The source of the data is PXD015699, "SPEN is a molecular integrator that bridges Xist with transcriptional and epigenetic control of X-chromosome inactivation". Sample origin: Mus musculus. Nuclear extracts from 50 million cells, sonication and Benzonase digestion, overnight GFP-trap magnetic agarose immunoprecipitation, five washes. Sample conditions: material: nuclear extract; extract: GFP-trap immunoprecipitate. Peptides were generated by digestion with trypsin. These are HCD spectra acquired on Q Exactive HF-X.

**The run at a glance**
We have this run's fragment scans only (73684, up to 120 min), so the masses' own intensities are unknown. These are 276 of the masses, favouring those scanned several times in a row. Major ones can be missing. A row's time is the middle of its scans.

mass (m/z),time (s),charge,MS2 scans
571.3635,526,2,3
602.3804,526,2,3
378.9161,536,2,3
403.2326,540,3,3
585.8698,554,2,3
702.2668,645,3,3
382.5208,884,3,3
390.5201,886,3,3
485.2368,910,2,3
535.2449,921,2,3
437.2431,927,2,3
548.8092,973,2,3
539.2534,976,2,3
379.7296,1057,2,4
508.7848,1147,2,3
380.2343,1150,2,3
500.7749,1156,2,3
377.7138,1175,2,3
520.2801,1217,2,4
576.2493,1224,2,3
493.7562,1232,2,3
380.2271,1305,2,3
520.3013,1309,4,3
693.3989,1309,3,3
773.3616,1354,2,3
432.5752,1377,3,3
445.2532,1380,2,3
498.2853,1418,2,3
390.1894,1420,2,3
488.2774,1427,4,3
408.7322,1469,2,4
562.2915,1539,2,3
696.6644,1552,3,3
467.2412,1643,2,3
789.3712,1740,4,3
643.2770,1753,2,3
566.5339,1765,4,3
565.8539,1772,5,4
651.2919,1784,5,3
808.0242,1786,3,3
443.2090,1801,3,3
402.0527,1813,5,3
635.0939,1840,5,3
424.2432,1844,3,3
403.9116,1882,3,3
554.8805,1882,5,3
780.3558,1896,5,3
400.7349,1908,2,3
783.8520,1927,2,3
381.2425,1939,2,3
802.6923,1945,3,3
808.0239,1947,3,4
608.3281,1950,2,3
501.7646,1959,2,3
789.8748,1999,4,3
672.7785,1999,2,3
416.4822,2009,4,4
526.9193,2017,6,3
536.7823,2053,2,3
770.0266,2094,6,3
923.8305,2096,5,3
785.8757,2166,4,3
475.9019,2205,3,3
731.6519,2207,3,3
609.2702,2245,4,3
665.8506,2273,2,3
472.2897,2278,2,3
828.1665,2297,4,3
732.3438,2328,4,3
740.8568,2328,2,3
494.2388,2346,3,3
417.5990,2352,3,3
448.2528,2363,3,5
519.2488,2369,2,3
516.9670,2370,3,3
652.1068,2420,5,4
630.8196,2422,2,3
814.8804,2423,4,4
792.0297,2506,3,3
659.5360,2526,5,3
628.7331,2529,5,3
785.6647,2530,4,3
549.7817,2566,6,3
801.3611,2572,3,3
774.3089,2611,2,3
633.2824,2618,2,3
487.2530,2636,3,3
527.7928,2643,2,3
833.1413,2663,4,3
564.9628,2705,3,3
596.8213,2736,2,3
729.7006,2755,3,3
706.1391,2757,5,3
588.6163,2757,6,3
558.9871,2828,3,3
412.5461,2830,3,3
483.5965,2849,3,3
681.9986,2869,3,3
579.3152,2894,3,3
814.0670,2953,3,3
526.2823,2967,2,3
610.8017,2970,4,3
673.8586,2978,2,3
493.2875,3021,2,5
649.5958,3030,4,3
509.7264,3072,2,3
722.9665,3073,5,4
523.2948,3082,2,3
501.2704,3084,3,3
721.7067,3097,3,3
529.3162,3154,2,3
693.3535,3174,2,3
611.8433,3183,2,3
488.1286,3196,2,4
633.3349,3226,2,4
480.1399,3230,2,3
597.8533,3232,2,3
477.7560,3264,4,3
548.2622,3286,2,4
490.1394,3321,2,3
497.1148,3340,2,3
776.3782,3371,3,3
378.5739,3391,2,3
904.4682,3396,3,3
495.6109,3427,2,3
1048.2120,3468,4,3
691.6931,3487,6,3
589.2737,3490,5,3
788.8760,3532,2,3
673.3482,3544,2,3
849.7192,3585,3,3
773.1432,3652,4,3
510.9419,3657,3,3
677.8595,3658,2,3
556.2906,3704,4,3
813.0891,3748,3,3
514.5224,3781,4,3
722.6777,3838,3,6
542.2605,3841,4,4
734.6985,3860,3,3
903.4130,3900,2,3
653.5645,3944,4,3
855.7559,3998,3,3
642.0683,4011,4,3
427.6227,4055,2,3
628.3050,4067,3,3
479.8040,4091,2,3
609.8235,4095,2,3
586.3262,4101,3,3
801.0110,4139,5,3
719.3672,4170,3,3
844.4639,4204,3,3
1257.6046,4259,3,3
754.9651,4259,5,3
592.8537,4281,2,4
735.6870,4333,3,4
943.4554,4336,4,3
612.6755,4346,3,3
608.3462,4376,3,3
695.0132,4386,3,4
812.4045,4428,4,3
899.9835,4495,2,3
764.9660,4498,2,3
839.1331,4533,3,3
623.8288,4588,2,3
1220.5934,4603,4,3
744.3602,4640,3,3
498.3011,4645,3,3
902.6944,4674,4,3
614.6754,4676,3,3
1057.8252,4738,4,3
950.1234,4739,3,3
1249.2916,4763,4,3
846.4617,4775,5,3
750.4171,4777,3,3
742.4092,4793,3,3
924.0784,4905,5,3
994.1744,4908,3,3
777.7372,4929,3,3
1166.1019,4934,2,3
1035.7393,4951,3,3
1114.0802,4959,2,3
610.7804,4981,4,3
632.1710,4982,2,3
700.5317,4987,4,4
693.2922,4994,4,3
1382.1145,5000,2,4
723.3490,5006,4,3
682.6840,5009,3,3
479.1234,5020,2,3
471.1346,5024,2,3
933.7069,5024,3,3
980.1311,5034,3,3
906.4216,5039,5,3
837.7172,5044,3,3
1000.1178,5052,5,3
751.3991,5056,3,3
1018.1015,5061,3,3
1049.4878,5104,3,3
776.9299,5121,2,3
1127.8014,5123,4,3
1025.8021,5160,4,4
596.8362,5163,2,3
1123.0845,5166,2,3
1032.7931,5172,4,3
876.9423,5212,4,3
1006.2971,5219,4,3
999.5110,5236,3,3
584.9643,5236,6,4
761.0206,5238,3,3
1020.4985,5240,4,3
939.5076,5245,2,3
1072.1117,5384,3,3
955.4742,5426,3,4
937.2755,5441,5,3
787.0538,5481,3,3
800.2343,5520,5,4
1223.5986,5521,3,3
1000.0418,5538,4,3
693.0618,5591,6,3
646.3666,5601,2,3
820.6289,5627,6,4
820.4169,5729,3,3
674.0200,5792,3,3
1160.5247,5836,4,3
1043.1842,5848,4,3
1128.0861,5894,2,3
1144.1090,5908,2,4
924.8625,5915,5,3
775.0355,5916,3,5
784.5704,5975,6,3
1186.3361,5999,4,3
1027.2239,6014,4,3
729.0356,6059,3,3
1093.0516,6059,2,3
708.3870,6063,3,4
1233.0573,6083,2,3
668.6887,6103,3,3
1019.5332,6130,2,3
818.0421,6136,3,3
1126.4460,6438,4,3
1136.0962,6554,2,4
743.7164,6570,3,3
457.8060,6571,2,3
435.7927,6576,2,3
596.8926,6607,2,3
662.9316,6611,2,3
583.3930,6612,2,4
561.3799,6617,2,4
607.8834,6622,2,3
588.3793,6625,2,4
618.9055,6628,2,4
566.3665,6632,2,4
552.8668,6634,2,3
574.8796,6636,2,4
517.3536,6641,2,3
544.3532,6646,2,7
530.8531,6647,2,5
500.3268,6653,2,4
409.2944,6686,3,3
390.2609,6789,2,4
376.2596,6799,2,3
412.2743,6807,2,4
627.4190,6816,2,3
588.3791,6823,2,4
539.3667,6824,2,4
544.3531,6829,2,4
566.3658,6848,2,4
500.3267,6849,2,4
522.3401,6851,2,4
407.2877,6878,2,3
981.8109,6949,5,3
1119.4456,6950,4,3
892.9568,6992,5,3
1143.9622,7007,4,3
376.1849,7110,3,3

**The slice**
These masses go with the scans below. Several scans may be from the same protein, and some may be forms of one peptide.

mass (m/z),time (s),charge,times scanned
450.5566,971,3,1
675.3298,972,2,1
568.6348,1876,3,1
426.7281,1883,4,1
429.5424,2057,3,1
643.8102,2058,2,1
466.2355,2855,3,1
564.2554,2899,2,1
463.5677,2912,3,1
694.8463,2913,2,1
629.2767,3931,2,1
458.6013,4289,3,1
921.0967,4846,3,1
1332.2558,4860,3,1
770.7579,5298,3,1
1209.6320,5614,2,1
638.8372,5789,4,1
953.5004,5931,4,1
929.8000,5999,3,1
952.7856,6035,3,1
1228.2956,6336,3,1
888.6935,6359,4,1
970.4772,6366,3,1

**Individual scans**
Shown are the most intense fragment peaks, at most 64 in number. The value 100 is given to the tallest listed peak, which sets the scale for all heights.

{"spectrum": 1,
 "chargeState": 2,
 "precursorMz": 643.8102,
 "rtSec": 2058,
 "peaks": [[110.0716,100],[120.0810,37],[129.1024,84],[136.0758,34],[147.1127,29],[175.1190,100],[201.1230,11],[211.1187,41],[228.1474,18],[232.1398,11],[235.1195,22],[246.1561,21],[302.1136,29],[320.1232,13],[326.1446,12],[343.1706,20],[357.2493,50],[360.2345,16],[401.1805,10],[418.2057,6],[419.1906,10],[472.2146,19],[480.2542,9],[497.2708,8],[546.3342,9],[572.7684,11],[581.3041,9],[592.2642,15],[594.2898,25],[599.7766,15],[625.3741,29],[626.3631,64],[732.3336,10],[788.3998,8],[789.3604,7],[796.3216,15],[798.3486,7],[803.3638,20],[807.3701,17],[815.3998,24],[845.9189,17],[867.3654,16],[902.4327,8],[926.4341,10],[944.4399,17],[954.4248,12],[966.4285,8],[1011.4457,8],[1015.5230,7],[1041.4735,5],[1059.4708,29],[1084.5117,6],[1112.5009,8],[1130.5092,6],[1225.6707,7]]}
Possible sequences:
#1 ARDEFSTFGTR [firm, 99%]
Marked peaks: imm(F) at 120.0810 | y(1) at 175.1190 | b(2)-NH3 at 211.1187 | b(2) at 228.1474 | b(3)-NH3 at 326.1446 | b(3) at 343.1706 | b(4) at 472.2146 | y(4) at 480.2542 | y(5) at 581.3041 | y(10)-NH3(2+) at 599.7766 | b(7)-H2O at 789.3604 | b(7) at 807.3701 | y(7) at 815.3998 | y(8)-H2O at 926.4341 | y(8) at 944.4399 | b(8) at 954.4248 | b(9) at 1011.4457 | y(9)-H2O at 1041.4735 | y(9) at 1059.4708 | b(10) at 1112.5009

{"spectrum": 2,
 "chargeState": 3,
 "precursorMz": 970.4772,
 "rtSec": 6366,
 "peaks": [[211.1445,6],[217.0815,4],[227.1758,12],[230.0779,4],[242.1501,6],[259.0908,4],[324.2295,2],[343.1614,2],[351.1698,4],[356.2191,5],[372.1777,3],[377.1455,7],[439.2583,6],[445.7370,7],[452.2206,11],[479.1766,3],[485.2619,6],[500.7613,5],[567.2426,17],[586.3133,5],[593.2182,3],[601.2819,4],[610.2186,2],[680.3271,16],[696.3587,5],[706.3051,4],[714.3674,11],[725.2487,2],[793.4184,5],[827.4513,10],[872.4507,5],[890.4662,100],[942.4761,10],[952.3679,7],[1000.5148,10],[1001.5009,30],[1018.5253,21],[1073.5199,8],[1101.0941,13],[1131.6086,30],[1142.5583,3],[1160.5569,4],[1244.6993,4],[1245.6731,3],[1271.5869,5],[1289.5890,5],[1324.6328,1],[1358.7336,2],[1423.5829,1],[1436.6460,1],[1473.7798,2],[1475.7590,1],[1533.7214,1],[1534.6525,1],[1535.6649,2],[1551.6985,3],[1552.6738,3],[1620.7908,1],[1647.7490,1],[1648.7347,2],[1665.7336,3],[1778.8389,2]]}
Possible sequences:
#1 LLEETQLDMSEFDNLLQPIIDTCTK [firm, 99%]
Marked peaks: internal PI at 211.1445 | internal SE at 217.0815 | b(2) at 227.1758 | internal DN at 230.0779 | internal QL at 242.1501 | internal EE at 259.0908 | internal PII at 324.2295 | internal DNL at 343.1614 | y(3) at 351.1698 | b(3) at 356.2191 | internal LEE at 372.1777 | internal FDN at 377.1455 | internal PIID at 439.2583 | y(8)(2+) at 445.7370 | y(4) at 452.2206 | internal SEFD at 479.1766 | b(4) at 485.2619 | y(9)-H2O(2+) at 500.7613 | y(5) at 567.2426 | b(5) at 586.3133 | y(6) at 680.3271 | b(6)-H2O at 696.3587 | b(6) at 714.3674 | y(7) at 793.4184 | b(7) at 827.4513 | y(8)-H2O at 872.4507 | y(8) at 890.4662 | b(8) at 942.4761 | y(9)-H2O at 1000.5148 | y(9)-NH3 at 1001.5009 | y(9) at 1018.5253 | b(9) at 1073.5199 | y(10) at 1131.6086 | b(10)-H2O at 1142.5583 | b(10) at 1160.5569 | y(11) at 1244.6993 | b(11)-H2O at 1271.5869 | b(11) at 1289.5890 | y(12) at 1358.7336 | b(12) at 1436.6460 | y(13) at 1473.7798 | b(13)-NH3 at 1534.6525 | b(13)-NH3 13C at 1535.6649 | b(13) at 1551.6985 | b(14)-H2O at 1647.7490 | b(14)-NH3 at 1648.7347 | b(14) at 1665.7336 | b(15) at 1778.8389

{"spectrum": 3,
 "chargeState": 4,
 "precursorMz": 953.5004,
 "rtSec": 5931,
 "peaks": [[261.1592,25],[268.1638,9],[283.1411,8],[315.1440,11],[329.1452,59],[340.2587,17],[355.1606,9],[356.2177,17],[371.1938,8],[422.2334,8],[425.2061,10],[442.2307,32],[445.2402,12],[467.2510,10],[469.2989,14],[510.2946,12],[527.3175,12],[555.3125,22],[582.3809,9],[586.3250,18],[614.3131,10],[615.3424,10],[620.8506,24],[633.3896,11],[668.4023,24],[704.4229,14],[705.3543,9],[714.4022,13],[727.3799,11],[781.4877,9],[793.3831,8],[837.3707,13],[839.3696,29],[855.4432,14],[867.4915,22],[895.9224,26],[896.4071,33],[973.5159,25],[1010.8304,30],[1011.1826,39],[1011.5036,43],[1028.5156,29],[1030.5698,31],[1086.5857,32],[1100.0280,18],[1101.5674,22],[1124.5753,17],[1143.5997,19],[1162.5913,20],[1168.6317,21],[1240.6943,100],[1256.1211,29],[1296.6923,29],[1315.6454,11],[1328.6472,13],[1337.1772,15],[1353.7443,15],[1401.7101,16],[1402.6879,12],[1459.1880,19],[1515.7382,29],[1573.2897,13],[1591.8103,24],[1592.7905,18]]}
Possible sequences:
#1 AQELLLILDEYWQNHPELHDIPIYYASSLAKK [good, 90%]
Marked peaks: b(3) at 329.1452 | internal LLL at 340.2587 | internal ELL at 356.2177 | internal QEL at 371.1938 | b(4)-NH3 at 425.2061 | b(4) at 442.2307 | internal ELLL at 469.2989 | a(5) at 527.3175 | b(5) at 555.3125 | y(11)(2+) at 620.8506 | y(6) at 633.3896 | b(6) at 668.4023 | y(7) at 704.4229 | internal PELHDI at 705.3543 | b(7) at 781.4877 | y(8) at 867.4915 | y(25)(3+) at 1010.8304 | y(9) at 1030.5698 | y(20)(2+) at 1162.5913 | y(11) at 1240.6943 | y(22)-NH3(2+) at 1328.6472 | y(22)(2+) at 1337.1772 | y(23)(2+) at 1401.7101 | y(24)(2+) at 1459.1880 | y(25)(2+) at 1515.7382

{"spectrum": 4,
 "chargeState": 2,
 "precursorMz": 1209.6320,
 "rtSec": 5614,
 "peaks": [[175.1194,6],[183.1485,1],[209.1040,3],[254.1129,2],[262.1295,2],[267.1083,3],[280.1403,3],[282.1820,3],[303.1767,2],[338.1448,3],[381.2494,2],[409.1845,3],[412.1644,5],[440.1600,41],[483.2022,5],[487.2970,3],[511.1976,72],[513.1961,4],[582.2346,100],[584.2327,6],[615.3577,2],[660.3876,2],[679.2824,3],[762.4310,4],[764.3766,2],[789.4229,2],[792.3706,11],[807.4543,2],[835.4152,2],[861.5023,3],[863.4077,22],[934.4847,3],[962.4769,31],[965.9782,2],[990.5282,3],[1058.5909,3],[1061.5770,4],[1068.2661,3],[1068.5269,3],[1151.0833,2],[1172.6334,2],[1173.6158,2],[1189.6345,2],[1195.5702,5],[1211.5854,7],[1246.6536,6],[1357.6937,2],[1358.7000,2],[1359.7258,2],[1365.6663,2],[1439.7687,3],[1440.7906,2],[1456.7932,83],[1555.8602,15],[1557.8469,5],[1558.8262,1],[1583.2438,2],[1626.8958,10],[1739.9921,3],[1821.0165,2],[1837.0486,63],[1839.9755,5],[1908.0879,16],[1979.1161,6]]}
Possible sequences:
#1 [Acetyl]-MEHAAPLAVPLGQAEVFQALQR [firm, 99%]
Marked peaks: y(1) at 175.1194 | internal HA at 209.1040 | internal EH at 267.1083 | internal HAA at 280.1403 | internal APL at 282.1820 | y(2) at 303.1767 | internal EHA at 338.1448 | internal PLAV at 381.2494 | internal EHAA at 409.1845 | a(3) at 412.1644 | b(3) at 440.1600 | a(4) at 483.2022 | y(4) at 487.2970 | b(4) at 511.1976 | b(5) at 582.2346 | y(5) at 615.3577 | b(6) at 679.2824 | y(6) at 762.4310 | a(7) at 764.3766 | b(7) at 792.3706 | a(8) at 835.4152 | y(7) at 861.5023 | b(8) at 863.4077 | a(9) at 934.4847 | b(9) at 962.4769 | y(8) at 990.5282 | y(20)(2+) at 1058.5909 | y(9) at 1061.5770 | y(10) at 1189.6345 | y(11) at 1246.6536 | b(13) at 1357.6937 | b(13) 13C at 1358.7000 | y(12) at 1359.7258 | y(13)-NH3 at 1439.7687 | y(13) at 1456.7932 | y(14) at 1555.8602 | y(15) at 1626.8958 | y(16) at 1739.9921 | y(17) at 1837.0486 | y(18) at 1908.0879 | y(19) at 1979.1161

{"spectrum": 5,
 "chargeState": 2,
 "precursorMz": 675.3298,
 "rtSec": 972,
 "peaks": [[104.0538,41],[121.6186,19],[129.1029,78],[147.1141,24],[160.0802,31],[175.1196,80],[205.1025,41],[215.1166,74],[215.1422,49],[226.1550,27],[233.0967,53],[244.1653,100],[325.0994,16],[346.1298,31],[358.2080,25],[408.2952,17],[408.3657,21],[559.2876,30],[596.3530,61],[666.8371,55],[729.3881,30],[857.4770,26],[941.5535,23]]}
Possible sequences:
#1 MTMEKQKDNPK [firm, 99%]
Marked peaks: imm(M) at 104.0538 | y(1)-H2O at 129.1029 | y(1) at 147.1141 | a(2) at 205.1025 | y(2)-H2O at 226.1550 | b(2) at 233.0967 | y(2) at 244.1653 | b(3)-H2O at 346.1298 | y(3) at 358.2080 | y(9)(2+) at 559.2876 | y(6) at 729.3881 | y(7) at 857.4770

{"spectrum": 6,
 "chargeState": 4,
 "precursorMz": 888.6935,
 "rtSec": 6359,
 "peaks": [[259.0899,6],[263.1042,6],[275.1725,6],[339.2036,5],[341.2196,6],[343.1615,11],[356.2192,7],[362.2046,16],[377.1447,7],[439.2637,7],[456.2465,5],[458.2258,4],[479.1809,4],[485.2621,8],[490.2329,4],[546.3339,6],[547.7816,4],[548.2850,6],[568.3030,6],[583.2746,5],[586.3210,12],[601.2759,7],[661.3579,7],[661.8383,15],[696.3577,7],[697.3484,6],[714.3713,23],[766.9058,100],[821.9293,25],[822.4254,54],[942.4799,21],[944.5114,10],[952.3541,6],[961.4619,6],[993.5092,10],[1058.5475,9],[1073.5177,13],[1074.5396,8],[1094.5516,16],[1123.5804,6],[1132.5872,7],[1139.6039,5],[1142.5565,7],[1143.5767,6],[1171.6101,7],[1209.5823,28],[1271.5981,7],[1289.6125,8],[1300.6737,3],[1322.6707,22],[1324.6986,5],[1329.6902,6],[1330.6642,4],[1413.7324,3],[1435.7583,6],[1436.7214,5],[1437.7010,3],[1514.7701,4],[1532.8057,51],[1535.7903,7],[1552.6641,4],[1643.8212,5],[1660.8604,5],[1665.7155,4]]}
Relative to scan 2, the neutral mass is about 642.34 Da heavier. Recurring here: that scan's b(3), b(4), b(6), b(8), b(9) and b(11). Shifted by that mass: scan 2's y(3) to 993.5092 (y(10) here), y(4) to 1094.5516 (y(11) here), y(5) to 1209.5823 (y(12) here), y(6) to 1322.6707 (y(13) here), y(7) to 1435.7583 (y(14) here).
Possible sequences:
#1 LLEETQLDMSEFDNLLQPIIDTCTKDAISAGK [firm, 99%]
Marked peaks: internal FD at 263.1042 | y(3) at 275.1725 | internal LQP at 339.2036 | internal NLL at 341.2196 | internal DNL at 343.1615 | b(3) at 356.2192 | y(4) at 362.2046 | internal FDN at 377.1447 | internal DNLL at 456.2465 | internal TQLD at 458.2258 | internal SEFD at 479.1809 | b(4) at 485.2621 | internal FDNL at 490.2329 | y(6) at 546.3339 | y(11)(2+) at 547.7816 | b(5)-H2O at 568.3030 | y(7) at 661.3579 | y(13)(2+) at 661.8383 | b(6)-H2O at 696.3577 | b(6)-NH3 at 697.3484 | b(6) at 714.3713 | y(15)(2+) at 766.9058 | y(16)-H2O(2+) at 821.9293 | y(16)-NH3(2+) at 822.4254 | b(8) at 942.4799 | y(10) at 993.5092 | y(20)(2+) at 1058.5475 | b(9) at 1073.5177 | y(11) at 1094.5516 | y(21)-NH3(2+) at 1123.5804 | b(10)-H2O at 1142.5565 | y(12) at 1209.5823 | b(11)-H2O at 1271.5981 | b(11) at 1289.6125 | y(13) at 1322.6707 | y(14) at 1435.7583 | b(25)-NH3(2+) at 1437.7010 | y(15) at 1532.8057 | y(16)-NH3 at 1643.8212 | y(16) at 1660.8604

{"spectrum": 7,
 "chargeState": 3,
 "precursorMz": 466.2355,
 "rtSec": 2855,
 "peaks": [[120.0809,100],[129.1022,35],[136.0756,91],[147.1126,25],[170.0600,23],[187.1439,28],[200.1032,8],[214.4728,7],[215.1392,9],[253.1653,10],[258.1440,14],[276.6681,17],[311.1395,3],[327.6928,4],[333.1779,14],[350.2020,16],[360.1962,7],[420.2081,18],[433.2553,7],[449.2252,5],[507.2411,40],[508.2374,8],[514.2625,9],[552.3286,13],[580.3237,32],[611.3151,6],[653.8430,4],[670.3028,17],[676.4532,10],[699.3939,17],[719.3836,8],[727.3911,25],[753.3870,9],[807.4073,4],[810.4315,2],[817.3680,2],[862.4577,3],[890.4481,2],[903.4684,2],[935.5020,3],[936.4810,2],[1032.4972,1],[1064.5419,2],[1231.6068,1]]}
Possible sequences:
#1 LRYFFYSSGEK [firm, 99%]
Marked peaks: imm(F) at 120.0809 | y(1)-H2O at 129.1022 | imm(Y) at 136.0756 | y(1) at 147.1126 | b(2)-NH3 at 253.1653 | y(2)-H2O at 258.1440 | internal YF at 311.1395 | y(3) at 333.1779 | y(4) at 420.2081 | b(3) at 433.2553 | y(5) at 507.2411 | a(4) at 552.3286 | b(4) at 580.3237 | y(6) at 670.3028 | a(5) at 699.3939 | b(5) at 727.3911 | y(7) at 817.3680 | a(6) at 862.4577 | b(6) at 890.4481

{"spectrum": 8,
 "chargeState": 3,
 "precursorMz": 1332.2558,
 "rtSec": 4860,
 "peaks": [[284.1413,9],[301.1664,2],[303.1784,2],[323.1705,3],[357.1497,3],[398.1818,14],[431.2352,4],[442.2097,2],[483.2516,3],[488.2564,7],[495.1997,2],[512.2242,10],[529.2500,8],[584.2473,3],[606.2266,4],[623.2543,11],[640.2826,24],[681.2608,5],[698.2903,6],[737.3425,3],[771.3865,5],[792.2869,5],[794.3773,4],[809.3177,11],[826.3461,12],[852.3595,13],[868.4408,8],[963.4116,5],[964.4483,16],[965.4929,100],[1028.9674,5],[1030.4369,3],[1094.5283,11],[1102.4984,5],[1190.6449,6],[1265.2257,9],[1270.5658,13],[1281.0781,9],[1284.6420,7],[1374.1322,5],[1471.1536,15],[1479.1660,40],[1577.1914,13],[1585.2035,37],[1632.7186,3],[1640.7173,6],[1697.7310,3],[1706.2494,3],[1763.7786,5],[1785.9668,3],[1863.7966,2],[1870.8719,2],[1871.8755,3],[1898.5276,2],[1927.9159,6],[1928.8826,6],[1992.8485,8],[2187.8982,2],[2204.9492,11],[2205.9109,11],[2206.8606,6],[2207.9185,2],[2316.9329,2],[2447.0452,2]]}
Possible sequences:
#1 DAPWNNQPDPNWNNQFEGPWNNQHEPPPWGGAQR [firm, 99%]
Marked peaks: internal PW at 284.1413 | y(2) at 303.1784 | internal NNQ at 357.1497 | internal PWN at 398.1818 | y(4) at 431.2352 | y(9)(2+) at 483.2516 | y(5) at 488.2564 | internal PWNN at 512.2242 | b(5) at 584.2473 | internal PWNNQ at 640.2826 | b(6)-NH3 at 681.2608 | b(6) at 698.2903 | y(13)(2+) at 737.3425 | y(7) at 771.3865 | y(14)(2+) at 794.3773 | b(7)-NH3 at 809.3177 | b(7) at 826.3461 | y(8) at 868.4408 | y(17)(2+) at 964.4483 | y(9) at 965.4929 | y(18)(2+) at 1028.9674 | y(10) at 1094.5283 | y(19)(2+) at 1102.4984 | y(25)(2+) at 1479.1660 | y(27)(2+) at 1585.2035 | y(28)-NH3(2+) at 1640.7173 | y(29)-NH3(2+) at 1697.7310 | y(29)(2+) at 1706.2494 | y(16) at 1870.8719 | y(16) 13C at 1871.8755 | y(17) at 1927.9159

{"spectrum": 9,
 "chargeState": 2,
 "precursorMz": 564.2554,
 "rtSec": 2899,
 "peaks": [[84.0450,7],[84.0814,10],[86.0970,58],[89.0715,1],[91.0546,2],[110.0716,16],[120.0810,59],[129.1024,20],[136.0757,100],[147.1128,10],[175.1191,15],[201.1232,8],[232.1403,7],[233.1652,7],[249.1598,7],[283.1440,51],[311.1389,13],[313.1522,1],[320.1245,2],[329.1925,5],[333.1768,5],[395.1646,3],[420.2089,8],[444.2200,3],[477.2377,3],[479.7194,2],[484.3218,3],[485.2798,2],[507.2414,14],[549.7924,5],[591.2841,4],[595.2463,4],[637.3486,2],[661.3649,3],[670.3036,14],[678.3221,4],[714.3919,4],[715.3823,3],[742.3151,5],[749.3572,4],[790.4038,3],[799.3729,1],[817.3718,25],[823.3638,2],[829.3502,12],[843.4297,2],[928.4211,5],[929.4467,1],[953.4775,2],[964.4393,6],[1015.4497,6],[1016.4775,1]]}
Relative to scan 7, the neutral mass is about 269.19 Da lighter. Recurring here: that scan's y(1), y(3), y(4), y(5), y(6) and y(7). Shifted by that mass: that scan's b(4) to 311.1389 (b(2) here).
Possible sequences:
#1 YFFYSSGEK [firm, 99%]
Marked peaks: imm(E-H2O) at 84.0450 | imm(K-NH3) at 84.0814 | imm(F) at 120.0810 | y(1)-H2O at 129.1024 | imm(Y) at 136.0757 | y(1) at 147.1128 | a(2) at 283.1440 | b(2) at 311.1389 | y(3) at 333.1768 | y(4) at 420.2089 | y(5) at 507.2414 | y(6) at 670.3036 | y(7) at 817.3718 | y(8) at 964.4393

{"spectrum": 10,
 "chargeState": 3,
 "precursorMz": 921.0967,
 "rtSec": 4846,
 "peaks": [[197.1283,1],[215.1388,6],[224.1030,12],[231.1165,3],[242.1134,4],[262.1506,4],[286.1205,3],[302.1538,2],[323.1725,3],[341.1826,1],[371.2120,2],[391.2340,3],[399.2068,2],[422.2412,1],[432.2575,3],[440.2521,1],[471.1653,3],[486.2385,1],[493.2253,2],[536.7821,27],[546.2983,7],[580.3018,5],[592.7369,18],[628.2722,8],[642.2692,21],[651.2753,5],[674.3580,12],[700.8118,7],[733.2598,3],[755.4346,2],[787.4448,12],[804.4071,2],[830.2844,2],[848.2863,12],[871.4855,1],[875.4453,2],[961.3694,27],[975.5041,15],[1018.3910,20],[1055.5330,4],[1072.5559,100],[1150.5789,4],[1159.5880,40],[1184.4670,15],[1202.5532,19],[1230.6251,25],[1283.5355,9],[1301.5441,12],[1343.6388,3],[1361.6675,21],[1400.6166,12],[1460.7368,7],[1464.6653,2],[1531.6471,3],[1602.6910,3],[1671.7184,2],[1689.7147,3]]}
Possible sequences:
#1 SMDHFDDIGPSVVMASPGMIQNGLSR [firm, 99%]
Marked peaks: internal GPS-H2O at 224.1030 | internal VM at 231.1165 | internal GPS at 242.1134 | y(2) at 262.1506 | internal PGM at 286.1205 | internal VMA at 302.1538 | internal GPSV at 341.1826 | internal PGMI at 399.2068 | y(4) at 432.2575 | b(4) at 471.1653 | y(10)(2+) at 536.7821 | y(5) at 546.2983 | y(11)(2+) at 580.3018 | b(11)-H2O(2+) at 592.7369 | b(12)-H2O(2+) at 642.2692 | b(12)(2+) at 651.2753 | y(6) at 674.3580 | b(13)(2+) at 700.8118 | b(6) at 733.2598 | y(7) at 787.4448 | b(7)-H2O at 830.2844 | b(7) at 848.2863 | b(8) at 961.3694 | y(9) at 975.5041 | b(9) at 1018.3910 | y(10)-NH3 at 1055.5330 | y(10) at 1072.5559 | y(11) at 1159.5880 | b(11)-H2O at 1184.4670 | y(12) at 1230.6251 | b(12)-H2O at 1283.5355 | b(12) at 1301.5441 | y(13) at 1361.6675 | b(13) at 1400.6166 | y(14) at 1460.7368 | b(14) at 1531.6471 | b(15) at 1602.6910 | b(16)-H2O at 1671.7184 | b(16) at 1689.7147

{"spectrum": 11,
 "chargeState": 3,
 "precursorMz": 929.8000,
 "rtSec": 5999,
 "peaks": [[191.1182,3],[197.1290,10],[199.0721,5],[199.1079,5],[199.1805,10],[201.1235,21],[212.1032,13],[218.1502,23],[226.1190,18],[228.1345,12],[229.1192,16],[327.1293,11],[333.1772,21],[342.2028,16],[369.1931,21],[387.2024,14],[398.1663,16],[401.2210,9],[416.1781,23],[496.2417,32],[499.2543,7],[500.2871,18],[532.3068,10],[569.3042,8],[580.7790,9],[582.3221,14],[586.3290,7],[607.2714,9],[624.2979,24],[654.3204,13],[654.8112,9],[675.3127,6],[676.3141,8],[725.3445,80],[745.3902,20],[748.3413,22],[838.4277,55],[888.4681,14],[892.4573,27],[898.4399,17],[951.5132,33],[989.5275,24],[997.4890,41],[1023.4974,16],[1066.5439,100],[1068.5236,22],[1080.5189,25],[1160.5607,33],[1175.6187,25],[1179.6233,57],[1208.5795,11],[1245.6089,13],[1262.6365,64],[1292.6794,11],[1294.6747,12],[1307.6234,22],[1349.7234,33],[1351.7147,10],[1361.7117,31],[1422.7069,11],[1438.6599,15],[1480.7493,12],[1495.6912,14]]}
Possible sequences:
#1 SAEGAPQKEVYFMGLIDILTQYDAK [firm, 99%]
Marked peaks: y(2)-NH3 at 201.1235 | y(2) at 218.1502 | internal PQ at 226.1190 | internal EV at 229.1192 | b(4)-H2O at 327.1293 | y(3) at 333.1772 | internal LID at 342.2028 | b(5)-H2O at 398.1663 | b(5) at 416.1781 | y(4) at 496.2417 | b(10)(2+) at 499.2543 | b(11)(2+) at 580.7790 | internal PQKEV at 582.3221 | y(5)-NH3 at 607.2714 | y(5) at 624.2979 | b(12)(2+) at 654.3204 | y(6) at 725.3445 | internal PQKEVY at 745.3902 | b(14)(2+) at 748.3413 | y(7) at 838.4277 | b(9) at 898.4399 | y(8) at 951.5132 | b(10) at 997.4890 | b(19)-NH3(2+) at 1023.4974 | y(9) at 1066.5439 | b(11) at 1160.5607 | y(10) at 1179.6233 | b(12) at 1307.6234 | y(12) at 1349.7234 | b(13) at 1438.6599 | y(13) at 1480.7493 | b(14) at 1495.6912

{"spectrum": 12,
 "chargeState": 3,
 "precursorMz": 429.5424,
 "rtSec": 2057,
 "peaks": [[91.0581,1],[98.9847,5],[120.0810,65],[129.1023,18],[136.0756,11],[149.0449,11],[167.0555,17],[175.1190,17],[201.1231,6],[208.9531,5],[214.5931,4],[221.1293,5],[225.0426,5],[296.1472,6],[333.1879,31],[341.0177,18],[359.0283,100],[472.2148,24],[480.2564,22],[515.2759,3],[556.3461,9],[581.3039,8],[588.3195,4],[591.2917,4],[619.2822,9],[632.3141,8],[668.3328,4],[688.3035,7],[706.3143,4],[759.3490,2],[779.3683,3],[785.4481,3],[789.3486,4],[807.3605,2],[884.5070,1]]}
Same neutral mass as scan 1, at another charge and at about the same time. Recurring here: that scan's b(4), b(7), y(1), y(4) and y(5).
Possible sequences:
#1 ARDEFSTFGTR [firm, 99%]
Marked peaks: imm(F) at 120.0810 | y(1) at 175.1190 | y(3) at 333.1879 | b(4) at 472.2148 | y(4) at 480.2564 | y(5) at 581.3039 | a(5) at 591.2917 | b(5) at 619.2822 | y(6) at 668.3328 | b(6)-H2O at 688.3035 | b(6) at 706.3143 | a(7) at 779.3683 | b(7)-H2O at 789.3486 | b(7) at 807.3605

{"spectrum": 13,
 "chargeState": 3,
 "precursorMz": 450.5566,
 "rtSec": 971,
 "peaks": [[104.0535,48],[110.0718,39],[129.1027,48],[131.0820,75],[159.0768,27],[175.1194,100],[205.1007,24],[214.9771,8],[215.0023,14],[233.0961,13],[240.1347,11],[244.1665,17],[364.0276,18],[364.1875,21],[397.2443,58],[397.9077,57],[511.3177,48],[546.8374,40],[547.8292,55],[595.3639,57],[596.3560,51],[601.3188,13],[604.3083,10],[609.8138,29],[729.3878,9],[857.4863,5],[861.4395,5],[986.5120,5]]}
Same neutral mass as scan 5, in a different charge state and at about the same time. Recurring here: that scan's b(2), y(2), y(6) and y(7).
Possible sequences:
#1 MTMEKQKDNPK [firm, 99%]
Marked peaks: imm(M) at 104.0535 | y(1)-H2O at 129.1027 | a(2) at 205.1007 | b(2) at 233.0961 | y(2) at 244.1665 | y(10)(2+) at 609.8138 | y(6) at 729.3878 | y(7) at 857.4863

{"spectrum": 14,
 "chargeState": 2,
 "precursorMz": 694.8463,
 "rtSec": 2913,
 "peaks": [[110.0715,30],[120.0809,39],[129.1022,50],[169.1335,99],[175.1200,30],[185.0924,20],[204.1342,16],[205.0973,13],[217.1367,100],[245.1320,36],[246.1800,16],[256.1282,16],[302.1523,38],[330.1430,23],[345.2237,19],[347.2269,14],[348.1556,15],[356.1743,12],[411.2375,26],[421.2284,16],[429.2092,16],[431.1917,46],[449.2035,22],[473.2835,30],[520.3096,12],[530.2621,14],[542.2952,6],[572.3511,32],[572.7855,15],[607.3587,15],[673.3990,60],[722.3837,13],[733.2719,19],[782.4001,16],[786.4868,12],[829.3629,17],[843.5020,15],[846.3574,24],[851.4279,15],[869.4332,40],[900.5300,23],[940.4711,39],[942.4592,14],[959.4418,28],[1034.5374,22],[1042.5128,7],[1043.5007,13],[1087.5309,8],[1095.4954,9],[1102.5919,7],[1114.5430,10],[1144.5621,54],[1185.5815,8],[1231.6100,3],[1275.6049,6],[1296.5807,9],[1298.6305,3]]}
Possible sequences:
#1 LMGFASFDSTKGK [firm, 99%]
Marked peaks: imm(F) at 120.0809 | y(1)-H2O at 129.1022 | y(2) at 204.1342 | a(2) at 217.1367 | b(2) at 245.1320 | b(3) at 302.1523 | y(5) at 520.3096 | y(11)(2+) at 572.7855 | y(7) at 782.4001 | y(8)-H2O at 851.4279 | y(8) at 869.4332 | y(9) at 940.4711 | y(10) at 1087.5309 | y(11) at 1144.5621 | y(12) at 1275.6049

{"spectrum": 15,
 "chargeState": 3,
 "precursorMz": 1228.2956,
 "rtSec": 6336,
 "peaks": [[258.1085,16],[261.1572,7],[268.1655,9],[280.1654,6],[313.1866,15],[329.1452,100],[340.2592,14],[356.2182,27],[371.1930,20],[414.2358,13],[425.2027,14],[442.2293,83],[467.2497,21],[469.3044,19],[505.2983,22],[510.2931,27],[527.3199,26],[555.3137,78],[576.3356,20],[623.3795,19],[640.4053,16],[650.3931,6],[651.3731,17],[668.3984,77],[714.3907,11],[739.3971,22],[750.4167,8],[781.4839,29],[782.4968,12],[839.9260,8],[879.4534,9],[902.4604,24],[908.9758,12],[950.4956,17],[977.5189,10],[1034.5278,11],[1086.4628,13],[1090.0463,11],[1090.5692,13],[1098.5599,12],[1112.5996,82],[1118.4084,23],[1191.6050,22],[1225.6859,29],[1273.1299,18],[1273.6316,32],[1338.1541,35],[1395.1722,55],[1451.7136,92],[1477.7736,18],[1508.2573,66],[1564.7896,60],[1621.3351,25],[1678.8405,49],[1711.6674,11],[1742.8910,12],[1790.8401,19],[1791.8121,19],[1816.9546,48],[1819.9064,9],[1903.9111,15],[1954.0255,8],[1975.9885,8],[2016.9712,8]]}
Compared with scan 3, the neutral mass is about 128.11 Da lighter. The peaks in common include that scan's b(3), b(4), b(5), b(6) and b(7). Moved by the same mass, divided by the ion's charge: that scan's y(8) to 739.3971 (y(7) here), y(9) to 902.4604 (y(8) here), y(11) to 1112.5996 (y(10) here), y(20)(2+) to 1098.5599 (y(19)(2+) here), y(22)(2+) to 1273.1299 (y(21)(2+) here).
Possible sequences:
#1 AQELLLILDEYWQNHPELHDIPIYYASSLAK [firm, 99%]
Marked peaks: internal QE at 258.1085 | b(3) at 329.1452 | internal LLL at 340.2592 | internal ELL at 356.2182 | internal QEL at 371.1930 | a(4) at 414.2358 | b(4)-NH3 at 425.2027 | b(4) at 442.2293 | internal ELLL at 469.3044 | y(5) at 505.2983 | a(5) at 527.3199 | b(5) at 555.3137 | y(6) at 576.3356 | a(6) at 640.4053 | b(6)-H2O at 650.3931 | b(6)-NH3 at 651.3731 | b(6) at 668.3984 | y(7) at 739.3971 | b(7) at 781.4839 | y(8) at 902.4604 | y(16)(2+) at 908.9758 | y(17)(2+) at 977.5189 | y(18)(2+) at 1034.5278 | y(19)-NH3(2+) at 1090.0463 | y(19)(2+) at 1098.5599 | y(10) at 1112.5996 | y(20)(2+) at 1191.6050 | y(11) at 1225.6859 | y(21)(2+) at 1273.1299 | y(21)(2+) 13C at 1273.6316 | y(23)(2+) at 1395.1722 | y(24)(2+) at 1451.7136 | y(13) at 1477.7736 | y(25)(2+) at 1508.2573 | y(26)(2+) at 1564.7896 | y(27)(2+) at 1621.3351 | y(16) at 1816.9546 | y(17) at 1954.0255

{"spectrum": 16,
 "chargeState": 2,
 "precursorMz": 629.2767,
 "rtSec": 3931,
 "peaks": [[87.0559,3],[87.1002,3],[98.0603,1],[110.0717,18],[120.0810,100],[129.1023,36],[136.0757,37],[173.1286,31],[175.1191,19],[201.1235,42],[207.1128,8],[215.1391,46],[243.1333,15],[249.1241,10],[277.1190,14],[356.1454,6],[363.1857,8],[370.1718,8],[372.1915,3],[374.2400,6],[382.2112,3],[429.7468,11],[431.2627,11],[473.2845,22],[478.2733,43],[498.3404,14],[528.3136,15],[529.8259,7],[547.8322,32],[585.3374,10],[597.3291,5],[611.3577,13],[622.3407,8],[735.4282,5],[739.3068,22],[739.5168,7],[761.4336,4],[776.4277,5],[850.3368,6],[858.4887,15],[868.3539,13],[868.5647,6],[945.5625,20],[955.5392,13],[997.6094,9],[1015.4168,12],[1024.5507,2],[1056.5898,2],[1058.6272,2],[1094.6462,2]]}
Possible sequences:
#1 ELFESWCTDK [fair, 80%]
#2 another sequence or form [speculative, 20%]
Marked peaks: imm(F) at 120.0810 | y(1)-H2O at 129.1023 | a(2) at 215.1391 | b(2) at 243.1333 | y(3) at 363.1857 | b(3)-H2O at 372.1915 | y(6) at 739.3068 | y(7)-H2O at 850.3368 | y(7) at 868.3539 | y(8) at 1015.4168
Probable co-eluting peptide: SLTPPMLSGVVR (2+), giving y(1) at 175.1191 | b(2) at 201.1235 | y(7) at 761.4336 | y(8) at 858.4887 | y(9) at 955.5392 | y(10) at 1056.5898

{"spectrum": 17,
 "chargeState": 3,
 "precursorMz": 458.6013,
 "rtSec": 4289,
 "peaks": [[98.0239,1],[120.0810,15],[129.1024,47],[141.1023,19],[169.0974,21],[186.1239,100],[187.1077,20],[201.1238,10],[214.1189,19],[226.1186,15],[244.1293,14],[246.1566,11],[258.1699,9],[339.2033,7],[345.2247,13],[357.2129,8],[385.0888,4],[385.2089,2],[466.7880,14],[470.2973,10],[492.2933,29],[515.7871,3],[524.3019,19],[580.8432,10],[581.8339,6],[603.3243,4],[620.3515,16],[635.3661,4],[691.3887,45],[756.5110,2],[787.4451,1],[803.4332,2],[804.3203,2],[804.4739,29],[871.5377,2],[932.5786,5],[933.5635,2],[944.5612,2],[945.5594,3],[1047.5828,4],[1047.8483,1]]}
Possible sequences:
#1 NVIDKLAQFVAR [firm, 99%]
Marked peaks: imm(F) at 120.0810 | a(2) at 186.1239 | b(2) at 214.1189 | internal DK at 244.1293 | y(2) at 246.1566 | y(3) at 345.2247 | internal IDK at 357.2129 | y(8)(2+) at 466.7880 | internal IDKL at 470.2973 | y(4) at 492.2933 | y(9)-NH3(2+) at 515.7871 | y(9)(2+) at 524.3019 | y(10)(2+) at 580.8432 | y(5)-NH3 at 603.3243 | y(5) at 620.3515 | y(6) at 691.3887 | y(7)-NH3 at 787.4451 | y(7) at 804.4739

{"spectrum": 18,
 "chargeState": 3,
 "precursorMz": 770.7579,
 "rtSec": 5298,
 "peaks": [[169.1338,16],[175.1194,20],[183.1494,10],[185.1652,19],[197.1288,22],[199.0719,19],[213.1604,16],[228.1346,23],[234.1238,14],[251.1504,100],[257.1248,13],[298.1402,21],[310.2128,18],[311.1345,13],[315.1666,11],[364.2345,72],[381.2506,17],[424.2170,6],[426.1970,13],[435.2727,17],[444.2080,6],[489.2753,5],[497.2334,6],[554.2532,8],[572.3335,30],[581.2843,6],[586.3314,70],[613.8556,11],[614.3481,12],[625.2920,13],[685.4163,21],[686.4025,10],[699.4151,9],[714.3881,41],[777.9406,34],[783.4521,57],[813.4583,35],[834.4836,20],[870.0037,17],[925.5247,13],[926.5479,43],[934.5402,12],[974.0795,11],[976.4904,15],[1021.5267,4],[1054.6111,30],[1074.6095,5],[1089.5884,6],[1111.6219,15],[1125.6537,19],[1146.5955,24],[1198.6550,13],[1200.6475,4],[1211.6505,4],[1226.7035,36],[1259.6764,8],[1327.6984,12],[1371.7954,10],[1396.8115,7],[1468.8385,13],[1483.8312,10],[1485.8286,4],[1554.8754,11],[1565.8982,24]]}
Possible sequences:
#1 ESVQQAIASGITAQQIIHFLR [firm, 99%]
Marked peaks: y(1) at 175.1194 | b(2)-H2O at 199.0719 | b(3)-H2O at 298.1402 | internal SVQ at 315.1666 | b(4)-H2O at 426.1970 | y(3) at 435.2727 | b(4) at 444.2080 | b(5)-H2O at 554.2532 | y(4) at 572.3335 | y(10)(2+) at 613.8556 | b(6)-H2O at 625.2920 | y(5) at 685.4163 | y(14)(2+) at 777.9406 | y(15)(2+) at 834.4836 | y(16)(2+) at 870.0037 | y(17)-NH3(2+) at 925.5247 | y(8) at 1054.6111 | y(9) at 1125.6537 | y(10) at 1226.7035 | y(12) at 1396.8115 | y(13) at 1483.8312 | y(14) at 1554.8754
Probable co-eluting peptide: LHIPVIAPPPSLAEPLKELFK (3+), giving b(2) at 251.1504 | b(3) at 364.2345 | y(12) at 1371.7954 | y(13) at 1468.8385 | y(14) at 1565.8982

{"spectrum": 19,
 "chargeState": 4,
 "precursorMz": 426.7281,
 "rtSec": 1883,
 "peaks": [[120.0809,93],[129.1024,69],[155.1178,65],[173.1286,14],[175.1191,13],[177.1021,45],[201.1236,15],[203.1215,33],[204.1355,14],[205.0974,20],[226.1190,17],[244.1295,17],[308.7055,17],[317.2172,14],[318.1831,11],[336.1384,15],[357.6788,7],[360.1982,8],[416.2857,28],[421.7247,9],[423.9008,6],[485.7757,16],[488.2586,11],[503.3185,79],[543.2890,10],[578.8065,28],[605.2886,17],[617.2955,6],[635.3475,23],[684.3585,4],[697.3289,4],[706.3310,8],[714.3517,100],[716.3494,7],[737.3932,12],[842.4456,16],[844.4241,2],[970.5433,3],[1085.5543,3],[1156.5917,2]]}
Possible sequences:
#1 VMGFLADKKPEQGQR [firm, 99%]
Marked peaks: imm(F) at 120.0809 | y(1) at 175.1191 | internal GF-CO at 177.1021 | a(2) at 203.1215 | internal GF at 205.0974 | internal DK at 244.1295 | internal GFL at 318.1831 | internal MGF at 336.1384 | y(6)(2+) at 357.6788 | y(3) at 360.1982 | y(7)(2+) at 421.7247 | y(11)(3+) at 423.9008 | y(8)(2+) at 485.7757 | y(4) at 488.2586 | y(9)(2+) at 543.2890 | y(10)(2+) at 578.8065 | y(5) at 617.2955 | y(11)(2+) at 635.3475 | y(6)-NH3 at 697.3289 | y(6) at 714.3517 | b(7)-H2O at 716.3494 | y(13)(2+) at 737.3932 | y(7) at 842.4456 | b(8)-H2O at 844.4241 | y(8) at 970.5433 | y(9) at 1085.5543 | y(10) at 1156.5917

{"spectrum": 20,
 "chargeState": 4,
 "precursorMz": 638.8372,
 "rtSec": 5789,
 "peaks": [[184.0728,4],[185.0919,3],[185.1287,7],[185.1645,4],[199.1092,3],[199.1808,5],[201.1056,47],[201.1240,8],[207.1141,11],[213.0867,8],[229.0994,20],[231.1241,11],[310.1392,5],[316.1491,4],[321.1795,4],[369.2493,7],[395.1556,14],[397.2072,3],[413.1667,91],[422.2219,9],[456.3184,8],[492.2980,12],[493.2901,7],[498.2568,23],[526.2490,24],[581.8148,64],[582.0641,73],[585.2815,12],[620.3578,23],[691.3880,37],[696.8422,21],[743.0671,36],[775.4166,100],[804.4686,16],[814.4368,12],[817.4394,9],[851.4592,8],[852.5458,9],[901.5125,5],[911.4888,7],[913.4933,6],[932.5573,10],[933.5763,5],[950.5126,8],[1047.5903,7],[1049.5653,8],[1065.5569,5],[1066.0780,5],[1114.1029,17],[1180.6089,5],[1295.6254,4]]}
Against scan 17, the neutral mass is about 1178.54 Da heavier. Recurring here: that scan's y(4), y(5), y(6) and y(7).
Possible sequences:
#1 PMPPDDQELRNVIDKLAQFVAR [good, 90%]
Marked peaks: internal PD-CO at 185.0919 | internal LA at 185.1287 | a(2) at 201.1056 | internal PD at 213.0867 | b(2) at 229.0994 | internal PPD at 310.1392 | y(4) at 492.2980 | y(20)(4+) at 581.8148 | y(20)(4+) 13C at 582.0641 | y(5) at 620.3578 | y(6) at 691.3880 | b(12)(2+) at 696.8422 | y(19)(3+) at 743.0671 | y(20)(3+) at 775.4166 | y(7) at 804.4686 | y(8) at 932.5573 | y(9) at 1047.5903 | y(18)(2+) at 1065.5569 | y(19)(2+) at 1114.1029 | b(21)-H2O(2+) at 1180.6089

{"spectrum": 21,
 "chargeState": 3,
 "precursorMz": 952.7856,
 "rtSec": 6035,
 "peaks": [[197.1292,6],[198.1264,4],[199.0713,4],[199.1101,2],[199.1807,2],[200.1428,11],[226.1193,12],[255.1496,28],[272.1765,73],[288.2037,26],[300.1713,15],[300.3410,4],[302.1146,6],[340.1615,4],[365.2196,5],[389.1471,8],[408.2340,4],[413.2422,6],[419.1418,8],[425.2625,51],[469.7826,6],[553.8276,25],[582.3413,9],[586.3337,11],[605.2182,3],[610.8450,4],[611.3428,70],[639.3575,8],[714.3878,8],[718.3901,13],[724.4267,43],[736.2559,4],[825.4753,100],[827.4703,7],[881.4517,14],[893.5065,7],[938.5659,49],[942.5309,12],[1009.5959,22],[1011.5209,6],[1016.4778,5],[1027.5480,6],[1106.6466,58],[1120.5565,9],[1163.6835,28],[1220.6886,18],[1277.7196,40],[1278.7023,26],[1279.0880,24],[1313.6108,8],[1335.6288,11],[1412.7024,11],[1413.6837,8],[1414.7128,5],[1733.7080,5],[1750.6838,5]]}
Possible sequences:
#1 WIGCLATDS[Dehydrated]DWM[Oxidation]VCGGGPALTLWHLR [speculative, 25%]
#2 WIGCLATD[Dehydrated]SDWM[Oxidation]VCGGGPALTLWHLR [speculative, 20%]
#3 WIGCLATDSD[Dehydrated]WM[Oxidation]VCGGGPALTLWHLR [speculative, 20%]
#4 WIGCLAT[Dehydrated]DSDWM[Oxidation]VCGGGPALTLWHLR [speculative, 20%]
#5 another sequence or form [speculative, 15%]
Marked peaks (best match): internal GPA at 226.1193 | a(2) at 272.1765 | y(2) at 288.2037 | b(2) at 300.1713 | internal DW at 302.1146 | y(3)-NH3 at 408.2340 | y(6)(2+) at 413.2422 | y(3) at 425.2625 | y(7)(2+) at 469.7826 | y(9)(2+) at 553.8276 | y(10)(2+) at 582.3413 | y(11)(2+) at 610.8450 | y(4) at 611.3428 | y(12)(2+) at 639.3575 | y(5) at 724.4267 | y(6) at 825.4753 | y(7) at 938.5659 | y(8) at 1009.5959 | y(9) at 1106.6466 | y(10) at 1163.6835 | y(11) at 1220.6886 | y(12) at 1277.7196 | y(24)(2+) at 1279.0880 | y(25)(2+) at 1335.6288 | b(17) at 1750.6838

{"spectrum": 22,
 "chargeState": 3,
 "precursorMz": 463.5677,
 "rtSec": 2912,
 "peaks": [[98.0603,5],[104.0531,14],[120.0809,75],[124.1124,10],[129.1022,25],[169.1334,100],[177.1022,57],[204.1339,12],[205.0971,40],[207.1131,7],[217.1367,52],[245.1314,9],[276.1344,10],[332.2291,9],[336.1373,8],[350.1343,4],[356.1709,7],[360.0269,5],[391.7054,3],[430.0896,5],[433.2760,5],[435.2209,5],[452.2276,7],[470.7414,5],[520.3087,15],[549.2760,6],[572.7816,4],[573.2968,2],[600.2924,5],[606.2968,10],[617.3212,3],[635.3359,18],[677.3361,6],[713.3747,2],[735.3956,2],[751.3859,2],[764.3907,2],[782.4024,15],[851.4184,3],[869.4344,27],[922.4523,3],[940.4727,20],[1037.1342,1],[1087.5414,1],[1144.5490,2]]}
Same neutral mass as scan 14, at another charge and at about the same time. Shared peaks include that scan's b(2), y(2), y(5), y(7), y(8), y(9), y(10) and y(11)(2+).
Possible sequences:
#1 LMGFASFDSTKGK [firm, 99%]
Marked peaks: imm(M) at 104.0531 | imm(F) at 120.0809 | y(1)-H2O at 129.1022 | internal GF-CO at 177.1022 | y(2) at 204.1339 | internal GF at 205.0971 | a(2) at 217.1367 | b(2) at 245.1314 | internal GFA at 276.1344 | y(3) at 332.2291 | internal MGF at 336.1373 | internal SFD at 350.1343 | y(7)(2+) at 391.7054 | y(4) at 433.2760 | y(8)(2+) at 435.2209 | y(9)(2+) at 470.7414 | y(5) at 520.3087 | y(11)(2+) at 572.7816 | y(6)-H2O at 617.3212 | y(6) at 635.3359 | y(7)-H2O at 764.3907 | y(7) at 782.4024 | y(8)-H2O at 851.4184 | y(8) at 869.4344 | y(9) at 940.4727 | y(10) at 1087.5414

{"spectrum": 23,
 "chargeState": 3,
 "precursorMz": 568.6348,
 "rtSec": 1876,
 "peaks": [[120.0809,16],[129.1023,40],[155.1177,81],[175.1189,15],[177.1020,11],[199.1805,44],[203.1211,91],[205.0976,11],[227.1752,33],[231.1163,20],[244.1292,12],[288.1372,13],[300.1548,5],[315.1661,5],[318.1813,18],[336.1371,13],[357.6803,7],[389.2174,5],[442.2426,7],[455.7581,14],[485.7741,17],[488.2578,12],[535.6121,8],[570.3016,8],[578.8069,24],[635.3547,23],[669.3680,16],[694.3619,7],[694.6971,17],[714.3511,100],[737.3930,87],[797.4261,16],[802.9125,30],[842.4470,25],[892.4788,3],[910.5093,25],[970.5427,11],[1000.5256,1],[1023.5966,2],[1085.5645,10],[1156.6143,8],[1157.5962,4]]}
The same neutral mass as scan 19, at another charge and at about the same time. Shared peaks include scan 19's y(7), y(8), y(8)(2+), y(9), y(10), y(10)(2+), y(11)(2+) and y(13)(2+).
Possible sequences:
#1 VMGFLADKKPEQGQR [firm, 99%]
Marked peaks: imm(F) at 120.0809 | y(1) at 175.1189 | internal GF-CO at 177.1020 | a(2) at 203.1211 | internal GF at 205.0976 | b(2) at 231.1163 | internal DK at 244.1292 | b(3) at 288.1372 | internal LAD at 300.1548 | internal ADK at 315.1661 | internal GFL at 318.1813 | internal MGF at 336.1371 | y(6)(2+) at 357.6803 | internal GFLA at 389.2174 | y(8)(2+) at 485.7741 | y(4) at 488.2578 | y(14)(3+) at 535.6121 | y(10)(2+) at 578.8069 | y(11)(2+) at 635.3547 | y(6) at 714.3511 | y(13)(2+) at 737.3930 | y(14)(2+) at 802.9125 | y(7) at 842.4470 | y(8) at 970.5427 | y(9) at 1085.5645 | y(10) at 1156.6143

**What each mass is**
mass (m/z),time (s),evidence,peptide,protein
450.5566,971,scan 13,MTMEKQKDNPK,Cherp
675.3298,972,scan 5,MTMEKQKDNPK,Cherp
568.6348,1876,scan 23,VMGFLADKKPEQGQR,Cpsf3
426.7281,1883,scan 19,VMGFLADKKPEQGQR,Cpsf3
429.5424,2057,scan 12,ARDEFSTFGTR,Cherp
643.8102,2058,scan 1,ARDEFSTFGTR,Cherp
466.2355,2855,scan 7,LRYFFYSSGEK,Gsk3b (or a close relative)
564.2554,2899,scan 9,YFFYSSGEK,Gsk3b (or a close relative)
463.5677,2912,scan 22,LMGFASFDSTKGK,Snrnp27
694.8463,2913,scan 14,LMGFASFDSTKGK,Snrnp27
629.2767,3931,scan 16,ELFESWCTDK (uncertain),"Cpsf3, if the peptide is right"
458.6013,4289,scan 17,NVIDKLAQFVAR,Cherp
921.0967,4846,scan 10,SMDHFDDIGPSVVMASPGMIQNGLSR,Cpsf3
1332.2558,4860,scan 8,DAPWNNQPDPNWNNQFEGPWNNQHEPPPWGGAQR,Cherp
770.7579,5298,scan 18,ESVQQAIASGITAQQIIHFLR,Gtf2h4
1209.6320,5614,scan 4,[Acetyl]-MEHAAPLAVPLGQAEVFQALQR,Thoc6
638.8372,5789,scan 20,PMPPDDQELRNVIDKLAQFVAR,Cherp
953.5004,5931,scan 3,AQELLLILDEYWQNHPELHDIPIYYASSLAKK,Cpsf3
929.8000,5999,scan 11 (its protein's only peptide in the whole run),SAEGAPQKEVYFMGLIDILTQYDAK,Pip4k2c (rests on one peptide)
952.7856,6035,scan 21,WIGCLATDS[Dehydrated]DWM[Oxidation]VCGGGPALTLWHLR (site uncertain),Thoc6
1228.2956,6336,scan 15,AQELLLILDEYWQNHPELHDIPIYYASSLAK,Cpsf3
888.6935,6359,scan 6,LLEETQLDMSEFDNLLQPIIDTCTKDAISAGK,Cherp
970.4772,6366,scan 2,LLEETQLDMSEFDNLLQPIIDTCTK,Cherp

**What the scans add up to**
- Scans 1, 2, 5, 6, 8, 12, 13, 17 and 20: 7 peptides of Calcium homeostasis endoplasmic reticulum protein (Cherp, Q8CGZ0). These scans cover residues 4-25, 33-43, 146-177, 486-519 and 920-930 of its 936 residues.
- Scans 3, 10, 15, 19 and 23: 4 peptides of Cleavage and polyadenylation specificity factor subunit 3 (Cpsf3, Q9QXK7). These scans cover residues 246-277, 313-338 and 466-480 of its 684 residues. Scan 16 may belong here too.
- Scans 4 and 21: 2 peptides of THO complex subunit 6 homolog (Thoc6, Q5U4D9). These scans cover residues 1-22 and 222-247 of its 341 residues.
- Scans 7 and 9: 2 peptides of Glycogen synthase kinase-3 beta (Gsk3b, Q9WV60). These scans cover residues 112-122 of its 420 residues. Each could also come from a close relative.